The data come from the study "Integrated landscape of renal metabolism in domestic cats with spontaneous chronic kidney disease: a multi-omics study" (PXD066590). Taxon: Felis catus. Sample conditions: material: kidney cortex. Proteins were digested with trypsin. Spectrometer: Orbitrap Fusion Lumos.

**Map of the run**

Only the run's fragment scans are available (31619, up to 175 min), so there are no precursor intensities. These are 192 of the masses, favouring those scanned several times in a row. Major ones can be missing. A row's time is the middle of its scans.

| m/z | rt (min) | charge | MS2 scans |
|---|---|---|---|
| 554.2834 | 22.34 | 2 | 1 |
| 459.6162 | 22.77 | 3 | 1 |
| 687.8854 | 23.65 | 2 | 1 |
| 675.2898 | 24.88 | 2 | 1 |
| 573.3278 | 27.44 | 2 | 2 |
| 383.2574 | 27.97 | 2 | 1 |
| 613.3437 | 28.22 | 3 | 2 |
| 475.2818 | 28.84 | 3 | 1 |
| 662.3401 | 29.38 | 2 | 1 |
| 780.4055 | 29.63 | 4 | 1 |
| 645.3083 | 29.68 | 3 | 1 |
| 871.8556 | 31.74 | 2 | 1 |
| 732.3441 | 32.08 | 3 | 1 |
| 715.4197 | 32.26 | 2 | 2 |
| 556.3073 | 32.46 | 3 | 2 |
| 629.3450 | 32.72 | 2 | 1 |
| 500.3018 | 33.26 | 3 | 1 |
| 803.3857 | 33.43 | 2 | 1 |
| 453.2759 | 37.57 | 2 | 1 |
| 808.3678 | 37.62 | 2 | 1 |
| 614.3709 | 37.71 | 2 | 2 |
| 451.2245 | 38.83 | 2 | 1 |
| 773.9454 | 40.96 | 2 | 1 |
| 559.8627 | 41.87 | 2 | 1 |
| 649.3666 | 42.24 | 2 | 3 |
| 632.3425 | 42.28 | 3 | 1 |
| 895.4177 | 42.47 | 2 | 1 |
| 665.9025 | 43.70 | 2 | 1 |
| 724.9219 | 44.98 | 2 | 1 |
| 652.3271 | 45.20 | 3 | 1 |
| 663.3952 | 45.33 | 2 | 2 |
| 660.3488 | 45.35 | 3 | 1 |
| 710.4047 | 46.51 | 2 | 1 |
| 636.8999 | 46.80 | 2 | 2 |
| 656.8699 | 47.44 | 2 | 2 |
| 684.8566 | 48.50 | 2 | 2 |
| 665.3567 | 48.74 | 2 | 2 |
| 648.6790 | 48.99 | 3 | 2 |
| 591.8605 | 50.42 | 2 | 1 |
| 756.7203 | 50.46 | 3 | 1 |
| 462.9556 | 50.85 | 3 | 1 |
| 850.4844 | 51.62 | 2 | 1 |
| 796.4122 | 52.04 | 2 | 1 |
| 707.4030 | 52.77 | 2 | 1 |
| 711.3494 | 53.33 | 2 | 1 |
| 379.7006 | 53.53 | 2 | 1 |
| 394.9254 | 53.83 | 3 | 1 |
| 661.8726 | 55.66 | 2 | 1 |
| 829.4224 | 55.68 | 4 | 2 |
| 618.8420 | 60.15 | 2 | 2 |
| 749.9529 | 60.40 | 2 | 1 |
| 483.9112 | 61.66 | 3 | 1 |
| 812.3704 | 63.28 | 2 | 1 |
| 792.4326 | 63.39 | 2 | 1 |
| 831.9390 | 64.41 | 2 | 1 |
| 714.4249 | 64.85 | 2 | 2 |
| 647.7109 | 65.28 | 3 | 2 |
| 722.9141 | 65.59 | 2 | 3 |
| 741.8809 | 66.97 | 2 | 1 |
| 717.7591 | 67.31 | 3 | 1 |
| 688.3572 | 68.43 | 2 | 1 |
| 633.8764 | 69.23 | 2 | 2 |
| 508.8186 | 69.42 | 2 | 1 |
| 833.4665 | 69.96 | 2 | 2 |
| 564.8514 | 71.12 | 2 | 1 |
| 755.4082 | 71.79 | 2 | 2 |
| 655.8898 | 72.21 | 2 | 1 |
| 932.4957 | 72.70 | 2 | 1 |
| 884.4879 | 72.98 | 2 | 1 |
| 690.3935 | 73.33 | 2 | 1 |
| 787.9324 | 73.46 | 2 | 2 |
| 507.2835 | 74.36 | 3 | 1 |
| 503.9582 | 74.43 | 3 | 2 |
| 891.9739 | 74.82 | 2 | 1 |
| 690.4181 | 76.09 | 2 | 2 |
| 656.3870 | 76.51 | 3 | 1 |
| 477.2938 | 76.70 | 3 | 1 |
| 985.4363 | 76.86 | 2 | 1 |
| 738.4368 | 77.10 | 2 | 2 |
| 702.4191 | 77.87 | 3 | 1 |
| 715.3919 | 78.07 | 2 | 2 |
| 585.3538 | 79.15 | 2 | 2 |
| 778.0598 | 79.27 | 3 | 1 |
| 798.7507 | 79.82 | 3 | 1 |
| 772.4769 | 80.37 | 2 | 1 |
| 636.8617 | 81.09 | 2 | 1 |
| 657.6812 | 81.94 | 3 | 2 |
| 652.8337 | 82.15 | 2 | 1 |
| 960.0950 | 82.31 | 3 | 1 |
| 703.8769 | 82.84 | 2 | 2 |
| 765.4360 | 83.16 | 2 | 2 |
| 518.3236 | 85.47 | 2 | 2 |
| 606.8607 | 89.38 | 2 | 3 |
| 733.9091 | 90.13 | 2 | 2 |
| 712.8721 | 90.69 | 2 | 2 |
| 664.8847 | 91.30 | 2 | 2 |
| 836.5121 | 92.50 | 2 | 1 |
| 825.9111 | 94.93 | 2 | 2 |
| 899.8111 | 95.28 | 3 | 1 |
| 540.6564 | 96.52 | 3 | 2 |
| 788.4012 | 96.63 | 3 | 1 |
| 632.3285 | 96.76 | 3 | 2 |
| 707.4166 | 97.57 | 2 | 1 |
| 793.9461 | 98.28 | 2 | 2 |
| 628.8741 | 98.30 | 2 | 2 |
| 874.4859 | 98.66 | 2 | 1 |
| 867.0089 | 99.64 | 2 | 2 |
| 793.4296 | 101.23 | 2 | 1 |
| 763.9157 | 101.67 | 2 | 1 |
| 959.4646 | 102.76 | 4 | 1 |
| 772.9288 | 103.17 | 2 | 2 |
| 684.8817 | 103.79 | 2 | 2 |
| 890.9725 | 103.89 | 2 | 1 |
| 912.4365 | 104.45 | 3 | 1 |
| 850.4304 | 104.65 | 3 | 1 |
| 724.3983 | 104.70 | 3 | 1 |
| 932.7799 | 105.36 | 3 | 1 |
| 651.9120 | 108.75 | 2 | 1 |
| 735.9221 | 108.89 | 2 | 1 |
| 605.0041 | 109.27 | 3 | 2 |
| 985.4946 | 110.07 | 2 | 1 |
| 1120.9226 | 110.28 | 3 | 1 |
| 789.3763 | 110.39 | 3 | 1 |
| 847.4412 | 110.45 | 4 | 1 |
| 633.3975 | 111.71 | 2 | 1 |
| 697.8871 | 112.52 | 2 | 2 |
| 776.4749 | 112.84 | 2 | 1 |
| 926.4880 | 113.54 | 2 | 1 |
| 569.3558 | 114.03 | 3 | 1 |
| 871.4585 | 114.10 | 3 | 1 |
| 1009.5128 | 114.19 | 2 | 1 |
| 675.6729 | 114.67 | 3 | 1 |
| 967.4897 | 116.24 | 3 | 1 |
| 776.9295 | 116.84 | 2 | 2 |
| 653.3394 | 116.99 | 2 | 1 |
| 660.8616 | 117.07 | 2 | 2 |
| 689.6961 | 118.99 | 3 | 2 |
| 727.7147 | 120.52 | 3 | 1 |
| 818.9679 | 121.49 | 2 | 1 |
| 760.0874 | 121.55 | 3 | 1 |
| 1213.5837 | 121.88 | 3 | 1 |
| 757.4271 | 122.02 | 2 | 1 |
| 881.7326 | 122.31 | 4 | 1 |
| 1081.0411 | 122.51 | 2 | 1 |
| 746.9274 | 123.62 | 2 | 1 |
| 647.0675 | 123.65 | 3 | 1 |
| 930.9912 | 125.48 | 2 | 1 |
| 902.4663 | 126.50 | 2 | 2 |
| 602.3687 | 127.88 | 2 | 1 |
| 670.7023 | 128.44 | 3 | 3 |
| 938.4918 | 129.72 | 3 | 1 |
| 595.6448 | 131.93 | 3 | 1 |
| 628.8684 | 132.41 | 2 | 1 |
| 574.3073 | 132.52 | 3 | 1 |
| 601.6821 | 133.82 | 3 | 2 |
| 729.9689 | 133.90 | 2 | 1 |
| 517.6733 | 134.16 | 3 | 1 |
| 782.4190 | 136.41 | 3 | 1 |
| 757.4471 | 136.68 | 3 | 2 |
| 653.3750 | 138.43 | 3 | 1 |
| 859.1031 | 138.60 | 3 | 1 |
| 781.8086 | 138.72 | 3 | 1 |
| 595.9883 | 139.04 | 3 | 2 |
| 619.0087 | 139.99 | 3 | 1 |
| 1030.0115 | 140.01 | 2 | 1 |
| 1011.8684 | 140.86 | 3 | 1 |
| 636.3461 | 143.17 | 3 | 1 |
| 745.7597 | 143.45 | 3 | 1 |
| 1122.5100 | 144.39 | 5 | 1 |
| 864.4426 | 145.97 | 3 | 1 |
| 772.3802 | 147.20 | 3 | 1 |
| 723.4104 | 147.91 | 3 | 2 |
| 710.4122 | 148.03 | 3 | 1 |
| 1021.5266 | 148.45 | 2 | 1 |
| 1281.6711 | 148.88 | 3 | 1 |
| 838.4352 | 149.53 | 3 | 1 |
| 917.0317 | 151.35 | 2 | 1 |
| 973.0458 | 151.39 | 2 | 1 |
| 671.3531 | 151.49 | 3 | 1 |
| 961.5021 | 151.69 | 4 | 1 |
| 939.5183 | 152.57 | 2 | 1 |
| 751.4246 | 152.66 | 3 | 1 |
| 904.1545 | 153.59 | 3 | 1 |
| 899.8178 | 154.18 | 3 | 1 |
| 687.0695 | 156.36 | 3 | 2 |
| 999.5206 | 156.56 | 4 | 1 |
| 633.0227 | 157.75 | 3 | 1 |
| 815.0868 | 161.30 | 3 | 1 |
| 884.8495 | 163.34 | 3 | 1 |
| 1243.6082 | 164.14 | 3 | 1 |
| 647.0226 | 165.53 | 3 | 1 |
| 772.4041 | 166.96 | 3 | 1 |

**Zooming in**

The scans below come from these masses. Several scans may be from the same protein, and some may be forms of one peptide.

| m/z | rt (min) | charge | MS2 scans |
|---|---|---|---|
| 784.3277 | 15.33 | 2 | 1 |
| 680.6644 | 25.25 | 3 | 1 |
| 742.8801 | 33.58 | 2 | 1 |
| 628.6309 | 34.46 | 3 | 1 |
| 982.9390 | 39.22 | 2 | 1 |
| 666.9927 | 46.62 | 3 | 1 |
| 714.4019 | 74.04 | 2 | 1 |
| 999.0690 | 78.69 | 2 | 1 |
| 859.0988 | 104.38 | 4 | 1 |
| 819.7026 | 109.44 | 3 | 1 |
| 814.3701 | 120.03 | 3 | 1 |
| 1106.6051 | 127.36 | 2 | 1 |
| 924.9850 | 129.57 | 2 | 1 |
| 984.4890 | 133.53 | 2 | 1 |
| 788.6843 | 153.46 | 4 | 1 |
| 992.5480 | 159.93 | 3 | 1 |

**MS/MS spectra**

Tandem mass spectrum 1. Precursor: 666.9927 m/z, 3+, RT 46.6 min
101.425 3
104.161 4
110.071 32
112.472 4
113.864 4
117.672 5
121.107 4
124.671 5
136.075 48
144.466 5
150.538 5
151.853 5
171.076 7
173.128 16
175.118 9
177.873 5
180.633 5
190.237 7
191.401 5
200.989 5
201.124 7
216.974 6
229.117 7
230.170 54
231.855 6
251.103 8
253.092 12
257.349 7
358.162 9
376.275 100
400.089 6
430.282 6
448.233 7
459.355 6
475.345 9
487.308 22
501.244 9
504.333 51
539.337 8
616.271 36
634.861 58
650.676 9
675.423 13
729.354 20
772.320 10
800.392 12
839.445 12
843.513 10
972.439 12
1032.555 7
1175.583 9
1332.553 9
Peptide: SLYHDIAGDTSGDYQK[+229.1629]
Chance of being right: 0.99
Runners-up: none close
Assignments: 110.07 -> H immonium | 136.08 -> Y immonium | 173.13 -> a2 | 201.12 -> b2 | 229.12 -> internal-DI | 230.17 -> cleaved tag | 253.09 -> internal-HD | 376.28 -> y1 | 487.31 -> y2-NH3 | 501.24 -> b4 | 504.33 -> y2 | 616.27 -> b5 | 729.35 -> b6 | 800.39 -> b7 | 839.45 -> y5 | 972.44 -> b9

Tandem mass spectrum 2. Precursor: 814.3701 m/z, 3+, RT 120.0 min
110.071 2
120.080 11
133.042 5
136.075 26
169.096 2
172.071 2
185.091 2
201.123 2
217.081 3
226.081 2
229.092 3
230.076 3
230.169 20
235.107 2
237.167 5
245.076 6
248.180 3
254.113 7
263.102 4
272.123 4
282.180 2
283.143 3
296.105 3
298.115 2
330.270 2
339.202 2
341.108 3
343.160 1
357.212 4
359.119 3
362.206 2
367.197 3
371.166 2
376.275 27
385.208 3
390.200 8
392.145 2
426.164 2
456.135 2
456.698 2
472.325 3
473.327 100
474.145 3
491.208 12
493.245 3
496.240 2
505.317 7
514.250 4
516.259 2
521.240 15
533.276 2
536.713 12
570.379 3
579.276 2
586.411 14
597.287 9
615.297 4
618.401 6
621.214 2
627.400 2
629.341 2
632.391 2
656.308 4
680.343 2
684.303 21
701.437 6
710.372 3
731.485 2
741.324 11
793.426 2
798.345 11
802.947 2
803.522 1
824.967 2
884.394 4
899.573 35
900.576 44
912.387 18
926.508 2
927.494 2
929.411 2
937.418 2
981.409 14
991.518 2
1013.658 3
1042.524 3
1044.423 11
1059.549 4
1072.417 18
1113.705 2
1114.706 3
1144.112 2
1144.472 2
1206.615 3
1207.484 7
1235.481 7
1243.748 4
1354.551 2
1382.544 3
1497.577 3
Peptide: [+229.1629]-C[+57.0215]MYGGNC[+57.0215]YFDENDLPK[+229.1629]
Chance of being right: 0.99
Runners-up: none close
Assignments: 120.08 -> F immonium | 133.04 -> C(cam) immonium | 136.08 -> Y immonium | 172.07 -> internal-GN | 217.08 -> internal-DE-CO | 229.09 -> internal-GGN | 230.08 -> internal-ND | 230.17 -> cleaved tag | 235.11 -> internal-FD-CO | 237.17 -> y2++ | 245.08 -> internal-DE | 263.10 -> internal-FD | 341.11 -> internal-DEN-H2O | 343.16 -> internal-NDL | 359.12 -> internal-DEN | 362.21 -> a1 | 376.28 -> y1 | 390.20 -> b1 | 392.15 -> internal-FDE | 426.16 -> internal-YFD | 473.33 -> y2 | 474.15 -> internal-DEND | 493.25 -> a2 | 521.24 -> b2 | 586.41 -> y3 | 656.31 -> a3 | 684.30 -> b3 | 701.44 -> y4 | 741.32 -> b4 | 798.35 -> b5 | 884.39 -> a6 | 912.39 -> b6 | 926.51 -> y6-H2O | 927.49 -> y6-NH3 | 1042.52 -> y7-NH3 | 1044.42 -> a7 | 1059.55 -> y7 | 1072.42 -> b7 | 1206.62 -> y8 | 1207.48 -> a8 | 1235.48 -> b8 | 1354.55 -> a9 | 1382.54 -> b9 | 1497.58 -> b10

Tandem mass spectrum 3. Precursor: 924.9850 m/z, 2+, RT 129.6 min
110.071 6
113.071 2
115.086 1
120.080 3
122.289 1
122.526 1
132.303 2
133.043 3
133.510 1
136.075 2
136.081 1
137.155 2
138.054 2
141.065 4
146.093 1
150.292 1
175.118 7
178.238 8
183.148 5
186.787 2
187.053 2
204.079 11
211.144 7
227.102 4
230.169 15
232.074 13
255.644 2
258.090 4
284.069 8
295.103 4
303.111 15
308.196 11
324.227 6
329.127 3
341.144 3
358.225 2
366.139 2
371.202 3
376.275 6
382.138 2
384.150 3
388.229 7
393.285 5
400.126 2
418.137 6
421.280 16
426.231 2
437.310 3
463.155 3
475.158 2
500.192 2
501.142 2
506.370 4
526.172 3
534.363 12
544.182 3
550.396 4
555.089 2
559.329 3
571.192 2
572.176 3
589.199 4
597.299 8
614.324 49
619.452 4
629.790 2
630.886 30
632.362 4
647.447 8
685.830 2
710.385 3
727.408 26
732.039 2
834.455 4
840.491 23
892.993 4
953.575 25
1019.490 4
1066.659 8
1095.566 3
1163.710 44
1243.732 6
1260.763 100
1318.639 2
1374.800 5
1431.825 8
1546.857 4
Peptide: C[+57.0215]AADGNPPLLLLPENVR
Chance of being right: 0.99
Runners-up: none close
Assignments: 133.04 -> a1 | 175.12 -> y1 | 183.15 -> internal-PL-CO | 204.08 -> a2 | 211.14 -> internal-PL | 227.10 -> internal-PE | 232.07 -> b2 | 303.11 -> b3 | 308.20 -> internal-PPL | 324.23 -> internal-PLL | 341.14 -> internal-PEN | 371.20 -> y3-NH3 | 384.15 -> internal-DGNP | 388.23 -> y3 | 400.13 -> b4-H2O | 418.14 -> b4 | 421.28 -> internal-PPLL | 437.31 -> internal-PLLL | 475.16 -> b5 | 534.36 -> internal-PPLLL | 550.40 -> internal-PLLLL | 571.19 -> b6-H2O | 572.18 -> b6-NH3 | 589.20 -> b6 | 597.30 -> y5-NH3 | 614.32 -> y5 | 630.89 -> y11++ | 647.45 -> internal-PPLLLL | 710.39 -> y6-NH3 | 727.41 -> y6 | 840.49 -> y7 | 953.58 -> y8 | 1066.66 -> y9 | 1163.71 -> y10 | 1243.73 -> y11-NH3 | 1260.76 -> y11 | 1374.80 -> y12 | 1431.83 -> y13 | 1546.86 -> y14

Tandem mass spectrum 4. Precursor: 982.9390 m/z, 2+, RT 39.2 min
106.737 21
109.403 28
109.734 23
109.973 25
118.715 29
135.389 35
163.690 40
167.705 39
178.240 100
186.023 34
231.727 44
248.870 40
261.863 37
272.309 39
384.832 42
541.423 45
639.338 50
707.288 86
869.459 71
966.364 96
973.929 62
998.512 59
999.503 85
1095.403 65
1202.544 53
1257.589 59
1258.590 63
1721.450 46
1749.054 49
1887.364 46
Peptide: [+229.1629]-DC[+57.0215]SDGSDEPVLC[+57.0215]PQR with an M+1 precursor
Chance of being right: 0.60
Runners-up: something unlisted - 0.40
Assignments: 707.29 -> b4 | 869.46 -> y7 | 966.36 -> b7 | 973.93 -> parent-NH3++ | 998.51 -> y8 | 1095.40 -> b8 | 1257.59 -> y11 | 1258.59 -> y11 iso1

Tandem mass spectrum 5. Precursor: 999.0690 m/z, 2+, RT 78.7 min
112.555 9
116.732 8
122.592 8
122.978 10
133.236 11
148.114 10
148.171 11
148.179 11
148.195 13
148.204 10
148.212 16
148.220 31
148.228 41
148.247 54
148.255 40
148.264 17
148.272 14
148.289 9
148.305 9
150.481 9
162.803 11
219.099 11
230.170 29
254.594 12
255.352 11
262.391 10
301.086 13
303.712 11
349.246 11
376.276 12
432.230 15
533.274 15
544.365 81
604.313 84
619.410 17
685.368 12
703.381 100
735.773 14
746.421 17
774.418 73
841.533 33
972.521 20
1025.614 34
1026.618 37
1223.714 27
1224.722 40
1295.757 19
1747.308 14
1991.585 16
Peptide: [+229.1629]-DSTAVAPTPSPSLPAK[+229.1629]
Chance of being right: 0.99
Runners-up: none close
Assignments: 230.17 -> cleaved tag | 376.28 -> y1 | 432.23 -> b2 | 533.27 -> b3 | 544.37 -> y3 | 604.31 -> b4 | 685.37 -> b5-H2O | 703.38 -> b5 | 746.42 -> a6 | 774.42 -> b6 | 841.53 -> y6 | 972.52 -> b8 | 1025.61 -> y8 | 1026.62 -> y8 iso1 | 1223.71 -> y10 | 1224.72 -> y10 iso1

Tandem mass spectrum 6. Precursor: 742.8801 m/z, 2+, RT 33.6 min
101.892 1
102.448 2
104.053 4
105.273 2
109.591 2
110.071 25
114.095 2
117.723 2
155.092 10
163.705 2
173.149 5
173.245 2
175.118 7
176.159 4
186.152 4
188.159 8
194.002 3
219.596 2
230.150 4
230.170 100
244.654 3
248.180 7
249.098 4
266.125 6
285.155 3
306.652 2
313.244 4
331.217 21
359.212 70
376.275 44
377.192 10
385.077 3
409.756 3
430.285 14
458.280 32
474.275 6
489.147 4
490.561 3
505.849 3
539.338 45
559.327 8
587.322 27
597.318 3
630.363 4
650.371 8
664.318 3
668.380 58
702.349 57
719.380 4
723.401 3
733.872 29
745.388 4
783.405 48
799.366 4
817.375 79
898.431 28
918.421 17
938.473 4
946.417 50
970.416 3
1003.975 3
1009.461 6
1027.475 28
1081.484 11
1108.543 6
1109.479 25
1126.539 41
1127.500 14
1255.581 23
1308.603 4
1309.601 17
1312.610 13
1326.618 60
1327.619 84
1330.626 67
Peptide: [+229.1629]-EVEDDEYK[+229.1629]
Chance of being right: 0.99
Runners-up: none close
Assignments: 230.17 -> cleaved tag | 331.22 -> a1 | 359.21 -> b1 | 376.28 -> y1 | 430.29 -> a2 | 458.28 -> b2 | 489.15 -> internal-EDDE | 539.34 -> y2 | 559.33 -> a3 | 587.32 -> b3 | 650.37 -> y3-H2O | 668.38 -> y3 | 702.35 -> b4 | 733.87 -> parent-H2O++ | 783.41 -> y4 | 799.37 -> b5-H2O | 817.38 -> b5 | 898.43 -> y5 | 918.42 -> a6 | 946.42 -> b6 | 1009.46 -> y6-H2O | 1027.48 -> y6 | 1081.48 -> a7 | 1108.54 -> y7-H2O | 1109.48 -> b7 | 1126.54 -> y7

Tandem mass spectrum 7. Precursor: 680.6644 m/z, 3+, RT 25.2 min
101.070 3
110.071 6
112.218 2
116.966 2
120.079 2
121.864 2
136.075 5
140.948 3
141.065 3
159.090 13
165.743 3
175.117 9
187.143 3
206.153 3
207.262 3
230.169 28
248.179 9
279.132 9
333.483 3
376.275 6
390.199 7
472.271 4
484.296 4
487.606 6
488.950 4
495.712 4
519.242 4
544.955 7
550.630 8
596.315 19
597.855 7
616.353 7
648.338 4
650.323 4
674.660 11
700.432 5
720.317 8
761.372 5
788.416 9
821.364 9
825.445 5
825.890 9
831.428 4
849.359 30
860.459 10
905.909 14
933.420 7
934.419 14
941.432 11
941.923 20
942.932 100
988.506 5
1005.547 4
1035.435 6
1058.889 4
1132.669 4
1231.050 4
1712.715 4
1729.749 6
Peptide: [+229.1629]-C[+57.0215]ESNEWQC[+57.0215]ANK[+229.1629]R
Chance of being right: 0.99
Runners-up: none close
Assignments: 101.07 -> Q immonium | 159.09 -> W immonium | 175.12 -> y1 | 230.17 -> cleaved tag | 390.20 -> b1 | 519.24 -> b2 | 596.32 -> y7++ | 674.66 -> parent-H2O+++ | 700.43 -> y4-NH3 | 720.32 -> b4 | 761.37 -> y10++ | 821.36 -> a5 | 825.89 -> y11++ | 849.36 -> b5 | 860.46 -> y5-NH3 | 988.51 -> y6-NH3 | 1005.55 -> y6 | 1035.44 -> b6

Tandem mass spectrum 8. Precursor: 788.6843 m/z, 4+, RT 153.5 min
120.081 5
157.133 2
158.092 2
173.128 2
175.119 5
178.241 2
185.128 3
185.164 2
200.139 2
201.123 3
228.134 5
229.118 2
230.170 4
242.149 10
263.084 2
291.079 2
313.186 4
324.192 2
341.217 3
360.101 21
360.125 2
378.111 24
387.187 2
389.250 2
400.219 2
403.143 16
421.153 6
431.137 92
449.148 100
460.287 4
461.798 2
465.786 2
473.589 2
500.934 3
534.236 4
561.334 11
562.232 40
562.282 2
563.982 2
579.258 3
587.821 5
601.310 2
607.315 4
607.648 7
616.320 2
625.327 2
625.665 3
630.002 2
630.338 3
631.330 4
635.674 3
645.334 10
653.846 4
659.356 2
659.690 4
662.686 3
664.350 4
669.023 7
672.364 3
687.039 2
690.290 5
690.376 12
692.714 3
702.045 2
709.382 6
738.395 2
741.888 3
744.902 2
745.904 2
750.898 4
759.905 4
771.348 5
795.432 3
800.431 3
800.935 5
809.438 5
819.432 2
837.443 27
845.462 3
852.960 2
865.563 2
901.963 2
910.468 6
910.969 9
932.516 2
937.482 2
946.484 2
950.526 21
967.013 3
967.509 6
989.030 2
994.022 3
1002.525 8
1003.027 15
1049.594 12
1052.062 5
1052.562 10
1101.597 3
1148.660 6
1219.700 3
Peptide: VK[+229.1629]EDEDDK[+229.1629]TVSDLAVVLFETATLR
Chance of being right: 0.99
Runners-up: none close
Assignments: 120.08 -> F immonium | 158.09 -> y1-NH3 | 175.12 -> y1 | 230.17 -> cleaved tag | 360.10 -> internal-DED | 387.19 -> internal-SDLA | 389.25 -> y3 | 460.29 -> y4 | 561.33 -> y5 | 607.32 -> b12+++ | 607.65 -> b12+++ iso1 | 672.36 -> y6-H2O | 690.38 -> y6 | 709.38 -> b8++ | 750.90 -> b9-H2O++ | 759.91 -> b9++ | 800.43 -> b10-H2O++ | 800.94 -> b10-H2O++ iso1 | 809.44 -> b10++ | 819.43 -> y7-H2O | 837.44 -> y7 | 852.96 -> b11++ | 910.47 -> b12++ | 910.97 -> b12++ iso1 | 932.52 -> y8-H2O | 950.53 -> y8 | 967.01 -> b13++ | 994.02 -> b14-NH3++ | 1002.53 -> b14++ | 1003.03 -> b14++ iso1 | 1049.59 -> y9 | 1052.06 -> b15++ | 1052.56 -> b15++ iso1 | 1101.60 -> b16++ | 1148.66 -> y10 | 1219.70 -> y11

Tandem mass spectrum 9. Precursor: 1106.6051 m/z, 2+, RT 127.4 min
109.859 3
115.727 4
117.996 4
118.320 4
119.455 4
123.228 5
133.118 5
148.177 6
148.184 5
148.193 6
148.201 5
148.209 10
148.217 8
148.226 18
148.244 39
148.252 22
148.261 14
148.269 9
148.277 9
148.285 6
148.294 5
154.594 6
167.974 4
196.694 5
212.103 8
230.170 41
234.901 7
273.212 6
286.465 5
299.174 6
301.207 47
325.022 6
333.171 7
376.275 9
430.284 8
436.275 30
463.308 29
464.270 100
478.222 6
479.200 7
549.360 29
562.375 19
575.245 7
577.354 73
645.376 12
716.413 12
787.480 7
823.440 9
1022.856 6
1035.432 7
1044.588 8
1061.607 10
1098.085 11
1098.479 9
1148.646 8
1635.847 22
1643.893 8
Peptide: [+229.1629]-AYIPNFESGTNNLVSK[+229.1629]
Chance of being right: 0.99
Runners-up: none close
Assignments: 212.10 -> internal-PN | 230.17 -> cleaved tag | 273.21 -> a1 | 301.21 -> b1 | 376.28 -> y1 | 436.28 -> a2 | 463.31 -> y2 | 464.27 -> b2 | 549.36 -> a3 | 562.38 -> y3 | 575.25 -> internal-PNFES | 577.35 -> b3 | 1044.59 -> y8-NH3 | 1061.61 -> y8 | 1098.09 -> parent-NH3++ | 1148.65 -> y9 | 1635.85 -> y13

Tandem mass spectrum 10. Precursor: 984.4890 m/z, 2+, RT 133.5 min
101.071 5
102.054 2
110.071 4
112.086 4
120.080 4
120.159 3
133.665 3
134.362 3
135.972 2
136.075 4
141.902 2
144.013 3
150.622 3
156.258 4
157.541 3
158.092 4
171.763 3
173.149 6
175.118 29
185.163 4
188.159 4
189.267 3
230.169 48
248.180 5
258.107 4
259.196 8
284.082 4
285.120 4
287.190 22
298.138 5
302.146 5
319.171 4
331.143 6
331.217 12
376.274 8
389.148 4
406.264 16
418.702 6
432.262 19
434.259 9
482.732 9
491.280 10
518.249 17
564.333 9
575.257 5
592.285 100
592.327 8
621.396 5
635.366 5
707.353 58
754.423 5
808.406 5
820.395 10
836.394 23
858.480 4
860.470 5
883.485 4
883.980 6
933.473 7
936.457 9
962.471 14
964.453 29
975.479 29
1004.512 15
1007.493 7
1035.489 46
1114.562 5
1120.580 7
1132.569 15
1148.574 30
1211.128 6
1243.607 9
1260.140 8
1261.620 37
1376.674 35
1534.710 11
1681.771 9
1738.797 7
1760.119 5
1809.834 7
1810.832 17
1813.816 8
Peptide: [+229.1629]-GFGTDEQAIIDC[+57.0215]LGSR
Chance of being right: 0.99
Runners-up: none close
Assignments: 101.07 -> Q immonium | 102.05 -> E immonium | 112.09 -> R-NH3 immonium | 120.08 -> F immonium | 158.09 -> y1-NH3 | 175.12 -> y1 | 230.17 -> cleaved tag | 258.11 -> internal-EQ | 259.20 -> a1 | 287.19 -> b1 | 302.15 -> y3-NH3 | 319.17 -> y3 | 331.14 -> internal-C[+57.0215]LG | 389.15 -> internal-IDC[+57.0215] | 406.26 -> a2 | 434.26 -> b2 | 491.28 -> b3 | 564.33 -> a4 | 575.26 -> y5-NH3 | 592.29 -> y5 | 592.33 -> b4 | 707.35 -> b5 | 820.40 -> y7 | 836.39 -> b6 | 933.47 -> y8 | 936.46 -> a7 | 964.45 -> b7 | 975.48 -> parent-H2O++ | 1004.51 -> y9 | 1007.49 -> a8 | 1035.49 -> b8 | 1114.56 -> y10-H2O | 1120.58 -> a9 | 1132.57 -> y10 | 1148.57 -> b9 | 1243.61 -> y11-H2O | 1261.62 -> y11 | 1376.67 -> b11 | 1534.71 -> y14 | 1681.77 -> y15

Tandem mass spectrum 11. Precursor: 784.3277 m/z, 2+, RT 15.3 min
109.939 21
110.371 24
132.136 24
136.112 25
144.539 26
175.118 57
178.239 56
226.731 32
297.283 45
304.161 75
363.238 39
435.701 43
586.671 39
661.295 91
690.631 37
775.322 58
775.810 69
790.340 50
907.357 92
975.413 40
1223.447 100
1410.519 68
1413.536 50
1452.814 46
Peptide: [+229.1629]-DNSDEQGC[+57.0215]EER
Chance of being right: 0.99
Runners-up: none close
Assignments: 175.12 -> y1 | 304.16 -> y2 | 661.30 -> b4 | 775.32 -> parent-H2O++ | 775.81 -> parent-NH3++ | 790.34 -> b5 | 907.36 -> y7 | 975.41 -> b7 | 1223.45 -> y10

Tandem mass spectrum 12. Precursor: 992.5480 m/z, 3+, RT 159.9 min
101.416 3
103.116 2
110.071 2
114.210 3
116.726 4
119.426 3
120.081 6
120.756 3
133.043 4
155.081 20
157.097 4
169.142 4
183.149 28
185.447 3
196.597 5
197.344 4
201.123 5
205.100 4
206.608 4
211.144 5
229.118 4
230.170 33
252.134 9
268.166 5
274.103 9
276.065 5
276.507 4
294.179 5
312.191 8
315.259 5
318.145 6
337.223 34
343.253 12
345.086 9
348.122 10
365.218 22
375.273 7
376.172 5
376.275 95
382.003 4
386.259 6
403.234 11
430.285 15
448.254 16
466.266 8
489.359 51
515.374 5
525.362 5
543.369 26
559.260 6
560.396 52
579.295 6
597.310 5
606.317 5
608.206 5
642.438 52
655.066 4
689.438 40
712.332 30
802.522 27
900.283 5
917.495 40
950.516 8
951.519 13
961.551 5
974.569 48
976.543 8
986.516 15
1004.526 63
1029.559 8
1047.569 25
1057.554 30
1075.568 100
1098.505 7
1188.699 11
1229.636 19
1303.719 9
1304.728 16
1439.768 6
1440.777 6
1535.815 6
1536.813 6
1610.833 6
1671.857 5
Peptide: no peptide assigned
Seems to contain ions of: [+229.1629]-LSLVC[+57.0215]DSAPGPITMDLTGDLEALK[+229.1629] (3+, m/z 992.20): 376.28 -> y1 | 430.29 -> b2 | 489.36 -> y2 | 543.37 -> b3 | 560.40 -> y3 | 642.44 -> b4 | 689.44 -> y4 | 802.52 -> y5 | 917.50 -> b6 | 974.57 -> y7 | 1004.53 -> b7 | 1075.57 -> b8 | 1188.70 -> y9 | 1229.64 -> b10 | 1439.77 -> b12 | 1535.82 -> y12 | 1671.86 -> b14

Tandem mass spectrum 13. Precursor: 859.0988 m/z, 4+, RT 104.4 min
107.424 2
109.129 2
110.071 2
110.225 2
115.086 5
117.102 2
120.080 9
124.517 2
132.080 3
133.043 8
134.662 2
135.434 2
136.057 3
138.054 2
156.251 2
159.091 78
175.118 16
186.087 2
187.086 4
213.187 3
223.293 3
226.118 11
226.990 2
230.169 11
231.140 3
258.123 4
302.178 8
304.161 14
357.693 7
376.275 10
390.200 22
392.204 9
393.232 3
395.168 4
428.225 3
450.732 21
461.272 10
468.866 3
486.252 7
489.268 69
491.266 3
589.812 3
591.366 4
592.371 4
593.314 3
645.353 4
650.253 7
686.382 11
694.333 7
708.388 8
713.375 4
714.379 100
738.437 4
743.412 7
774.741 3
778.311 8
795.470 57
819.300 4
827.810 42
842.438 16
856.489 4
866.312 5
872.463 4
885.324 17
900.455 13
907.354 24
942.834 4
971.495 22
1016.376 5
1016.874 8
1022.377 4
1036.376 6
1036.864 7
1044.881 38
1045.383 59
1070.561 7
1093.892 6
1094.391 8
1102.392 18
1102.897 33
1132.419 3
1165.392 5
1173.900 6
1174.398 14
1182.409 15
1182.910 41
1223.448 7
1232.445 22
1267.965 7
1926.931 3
Relative to scan 11, the neutral mass is about 1865.73 Da heavier. The peaks in common include that scan's y1, y2, y7 and y10.
Peptide: [+229.1629]-C[+57.0215]VPQWAVC[+57.0215]N[+0.9840]GFDDC[+57.0215]RDNSDEQGC[+57.0215]EER
Chance of being right: 0.90
Runners-up: none close
Assignments: 120.08 -> F immonium | 133.04 -> C(cam) immonium | 159.09 -> W immonium | 175.12 -> y1 | 186.09 -> internal-QG | 226.12 -> internal-PQ | 230.17 -> cleaved tag | 258.12 -> internal-WA | 304.16 -> y2 | 390.20 -> b1 | 461.27 -> a2 | 489.27 -> b2 | 650.25 -> y5 | 686.38 -> a4 | 714.38 -> b4 | 778.31 -> y6 | 819.30 -> y13-NH3++ | 827.81 -> y13++ | 872.46 -> a5 | 885.32 -> y14++ | 900.46 -> b5 | 907.35 -> y7 | 942.83 -> y15++ | 971.50 -> b6 | 1016.38 -> y16++ | 1016.87 -> y16++ iso1 | 1022.38 -> y8 | 1036.38 -> y17-NH3++ | 1044.88 -> y17++ | 1045.38 -> y17++ iso1 | 1070.56 -> b7 | 1102.39 -> y18++ | 1102.90 -> y18++ iso1 | 1173.90 -> y19-NH3++ | 1174.40 -> y19-NH3++ iso1 | 1182.41 -> y19++ | 1182.91 -> y19++ iso1 | 1223.45 -> y10

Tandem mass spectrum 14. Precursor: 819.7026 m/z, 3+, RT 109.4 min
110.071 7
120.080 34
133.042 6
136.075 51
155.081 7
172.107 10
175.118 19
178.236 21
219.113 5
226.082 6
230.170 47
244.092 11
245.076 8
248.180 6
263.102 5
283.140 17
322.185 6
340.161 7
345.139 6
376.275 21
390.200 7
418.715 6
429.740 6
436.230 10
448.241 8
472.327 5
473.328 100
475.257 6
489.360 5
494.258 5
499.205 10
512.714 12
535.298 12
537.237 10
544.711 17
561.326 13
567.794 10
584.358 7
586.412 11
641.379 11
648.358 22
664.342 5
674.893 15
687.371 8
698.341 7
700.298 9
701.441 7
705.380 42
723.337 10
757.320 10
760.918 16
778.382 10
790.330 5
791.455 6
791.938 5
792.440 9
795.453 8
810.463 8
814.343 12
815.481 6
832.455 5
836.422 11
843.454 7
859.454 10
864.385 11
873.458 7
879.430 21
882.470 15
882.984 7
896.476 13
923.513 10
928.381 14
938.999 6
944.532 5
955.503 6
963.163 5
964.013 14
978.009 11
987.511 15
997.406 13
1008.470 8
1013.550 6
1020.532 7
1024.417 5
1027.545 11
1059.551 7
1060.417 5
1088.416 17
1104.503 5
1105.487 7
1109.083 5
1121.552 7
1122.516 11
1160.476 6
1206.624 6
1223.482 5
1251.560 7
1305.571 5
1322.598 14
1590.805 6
Compared with scan 2, this peptide measures about 16.00 Da heavier. Shared peaks include scan 2's b1, y1, y2, y3, y4, y7 and y8. Moved by the same mass: scan 2's b2 to 537.24, b3 to 700.30, b4 to 757.32, b5 to 814.34, b6 to 928.38.
Peptide: [+229.1629]-C[+57.0215]M[+15.9949]YGGNC[+57.0215]YFDENDLPK[+229.1629]
Chance of being right: 0.99
Runners-up: none close
Assignments: 120.08 -> F immonium | 133.04 -> C(cam) immonium | 136.08 -> Y immonium | 230.17 -> cleaved tag | 376.28 -> y1 | 390.20 -> b1 | 473.33 -> y2 | 537.24 -> b2 | 586.41 -> y3 | 700.30 -> b3 | 701.44 -> y4 | 757.32 -> b4 | 814.34 -> b5 | 815.48 -> y5 | 864.39 -> b6-CH4SO | 928.38 -> b6 | 944.53 -> y6 | 1024.42 -> b7-CH4SO | 1059.55 -> y7 | 1060.42 -> a7 | 1088.42 -> b7 | 1206.62 -> y8

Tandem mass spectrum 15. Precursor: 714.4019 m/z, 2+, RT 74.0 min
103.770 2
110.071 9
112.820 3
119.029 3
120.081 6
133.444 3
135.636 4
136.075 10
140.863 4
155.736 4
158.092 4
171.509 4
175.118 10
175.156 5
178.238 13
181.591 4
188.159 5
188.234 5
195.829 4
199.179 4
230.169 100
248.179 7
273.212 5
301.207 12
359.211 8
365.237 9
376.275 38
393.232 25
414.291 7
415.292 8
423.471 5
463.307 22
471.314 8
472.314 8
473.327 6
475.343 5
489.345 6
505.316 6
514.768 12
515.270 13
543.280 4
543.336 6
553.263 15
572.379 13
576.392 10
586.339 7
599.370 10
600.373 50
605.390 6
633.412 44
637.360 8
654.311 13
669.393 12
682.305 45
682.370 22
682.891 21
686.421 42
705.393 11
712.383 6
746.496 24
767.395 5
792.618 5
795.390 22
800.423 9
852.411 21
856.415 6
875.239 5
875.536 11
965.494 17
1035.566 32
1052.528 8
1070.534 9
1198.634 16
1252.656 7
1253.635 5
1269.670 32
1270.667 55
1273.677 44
Peptide: [+229.1629]-YC[+57.0215]EIGLSK[+229.1629]
Chance of being right: 0.99
Runners-up: none close
Assignments: 136.08 -> Y immonium | 230.17 -> cleaved tag | 365.24 -> a1 | 376.28 -> y1 | 393.23 -> b1 | 463.31 -> y2 | 553.26 -> b2 | 576.39 -> y3 | 633.41 -> y4 | 654.31 -> a3 | 682.31 -> b3 | 705.39 -> parent-H2O++ | 746.50 -> y5 | 767.40 -> a4 | 795.39 -> b4 | 852.41 -> b5 | 875.54 -> y6 | 965.49 -> b6 | 1035.57 -> y7 | 1052.53 -> b7

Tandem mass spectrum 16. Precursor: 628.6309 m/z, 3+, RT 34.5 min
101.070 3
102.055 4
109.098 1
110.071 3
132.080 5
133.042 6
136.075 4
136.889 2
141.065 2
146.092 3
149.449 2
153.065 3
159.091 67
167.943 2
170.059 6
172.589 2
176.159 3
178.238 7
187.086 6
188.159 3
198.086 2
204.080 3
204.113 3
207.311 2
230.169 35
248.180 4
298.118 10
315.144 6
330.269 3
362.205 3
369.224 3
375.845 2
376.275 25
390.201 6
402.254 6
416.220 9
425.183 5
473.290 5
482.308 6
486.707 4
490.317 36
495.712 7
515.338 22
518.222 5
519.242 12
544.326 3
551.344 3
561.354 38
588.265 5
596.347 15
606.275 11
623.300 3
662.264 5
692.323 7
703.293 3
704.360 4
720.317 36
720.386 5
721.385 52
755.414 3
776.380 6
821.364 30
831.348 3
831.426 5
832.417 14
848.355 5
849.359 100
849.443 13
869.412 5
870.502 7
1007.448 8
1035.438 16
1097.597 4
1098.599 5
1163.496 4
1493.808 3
Against scan 7, the neutral mass is about 156.10 Da lighter. Shared peaks include that scan's b1, b2, b4, b5 and b6. Moved by the same mass: scan 7's y6 to 849.44 (y5 here).
Peptide: [+229.1629]-C[+57.0215]ESNEWQC[+57.0215]ANK[+229.1629]
Chance of being right: 0.99
Runners-up: none close
Assignments: 101.07 -> Q immonium | 102.06 -> E immonium | 133.04 -> C(cam) immonium | 159.09 -> W immonium | 230.17 -> cleaved tag | 315.14 -> internal-WQ | 362.21 -> a1 | 376.28 -> y1 | 390.20 -> b1 | 473.29 -> y2-NH3 | 490.32 -> y2 | 519.24 -> b2 | 544.33 -> y3-NH3 | 561.35 -> y3 | 588.27 -> b3-H2O | 606.28 -> b3 | 692.32 -> a4 | 703.29 -> b4-NH3 | 704.36 -> y4-NH3 | 720.32 -> b4 | 721.39 -> y4 | 821.36 -> a5 | 831.35 -> b5-H2O | 832.42 -> y5-NH3 | 849.36 -> b5 | 849.44 -> y5 | 1007.45 -> a6 | 1035.44 -> b6 | 1163.50 -> b7

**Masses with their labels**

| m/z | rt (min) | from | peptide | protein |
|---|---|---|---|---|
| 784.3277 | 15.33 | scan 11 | [+229.1629]-DNSDEQGC[+57.0215]EER | LRP2 |
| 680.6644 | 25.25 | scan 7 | [+229.1629]-C[+57.0215]ESNEWQC[+57.0215]ANK[+229.1629]R | LRP2 |
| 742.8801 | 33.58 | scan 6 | [+229.1629]-EVEDDEYK[+229.1629] | HSP90B1 |
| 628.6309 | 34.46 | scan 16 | [+229.1629]-C[+57.0215]ESNEWQC[+57.0215]ANK[+229.1629] | LRP2 |
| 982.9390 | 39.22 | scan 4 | [+229.1629]-DC[+57.0215]SDGSDEPVLC[+57.0215]PQR with an M+1 precursor (uncertain) | LRP2, if the peptide is right |
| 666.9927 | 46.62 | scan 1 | SLYHDIAGDTSGDYQK[+229.1629] | ANXA11 |
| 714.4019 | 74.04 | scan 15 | [+229.1629]-YC[+57.0215]EIGLSK[+229.1629] | LRP2 |
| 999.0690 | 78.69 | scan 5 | [+229.1629]-DSTAVAPTPSPSLPAK[+229.1629] | LRP2 |
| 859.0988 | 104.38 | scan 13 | [+229.1629]-C[+57.0215]VPQWAVC[+57.0215]N[+0.9840]GFDDC[+57.0215]RDNSDEQGC[+57.0215]EER | LRP2 |
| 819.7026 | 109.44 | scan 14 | [+229.1629]-C[+57.0215]M[+15.9949]YGGNC[+57.0215]YFDENDLPK[+229.1629] | LRP2 |
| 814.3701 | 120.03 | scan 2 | [+229.1629]-C[+57.0215]MYGGNC[+57.0215]YFDENDLPK[+229.1629] | LRP2 |
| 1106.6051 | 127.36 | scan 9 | [+229.1629]-AYIPNFESGTNNLVSK[+229.1629] | LRP2 |
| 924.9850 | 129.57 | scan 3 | C[+57.0215]AADGNPPLLLLPENVR | LRP2 |
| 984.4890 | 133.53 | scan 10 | [+229.1629]-GFGTDEQAIIDC[+57.0215]LGSR | ANXA11 |
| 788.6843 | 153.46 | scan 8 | VK[+229.1629]EDEDDK[+229.1629]TVSDLAVVLFETATLR | HSP90B1 |
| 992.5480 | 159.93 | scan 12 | unassigned | - |

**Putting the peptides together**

- Scans 1 and 10: 2 peptides of Annexin (ANXA11, A0ABI7Z3U0). These scans cover residues 239-254 and 504-519 of its 529 residues.
- Scans 2, 3, 5, 7, 9, 11, 13, 14, 15 and 16: 9 peptides of EGF-like domain-containing protein (LRP2, A0ABI8A380). These scans cover residues 3594-3605, 3690-3715, 4045-4061, 4116-4131, 4381-4396, 4407-4414 and 4605-4620 of its 4651 residues. Scan 4 may belong here too.
- Scans 6 and 8: 2 peptides of Histidine kinase/HSP90-like ATPase domain-containing protein (HSP90B1, A0ABI7Y6V5). These scans cover residues 265-272 and 617-640 of its 720 residues.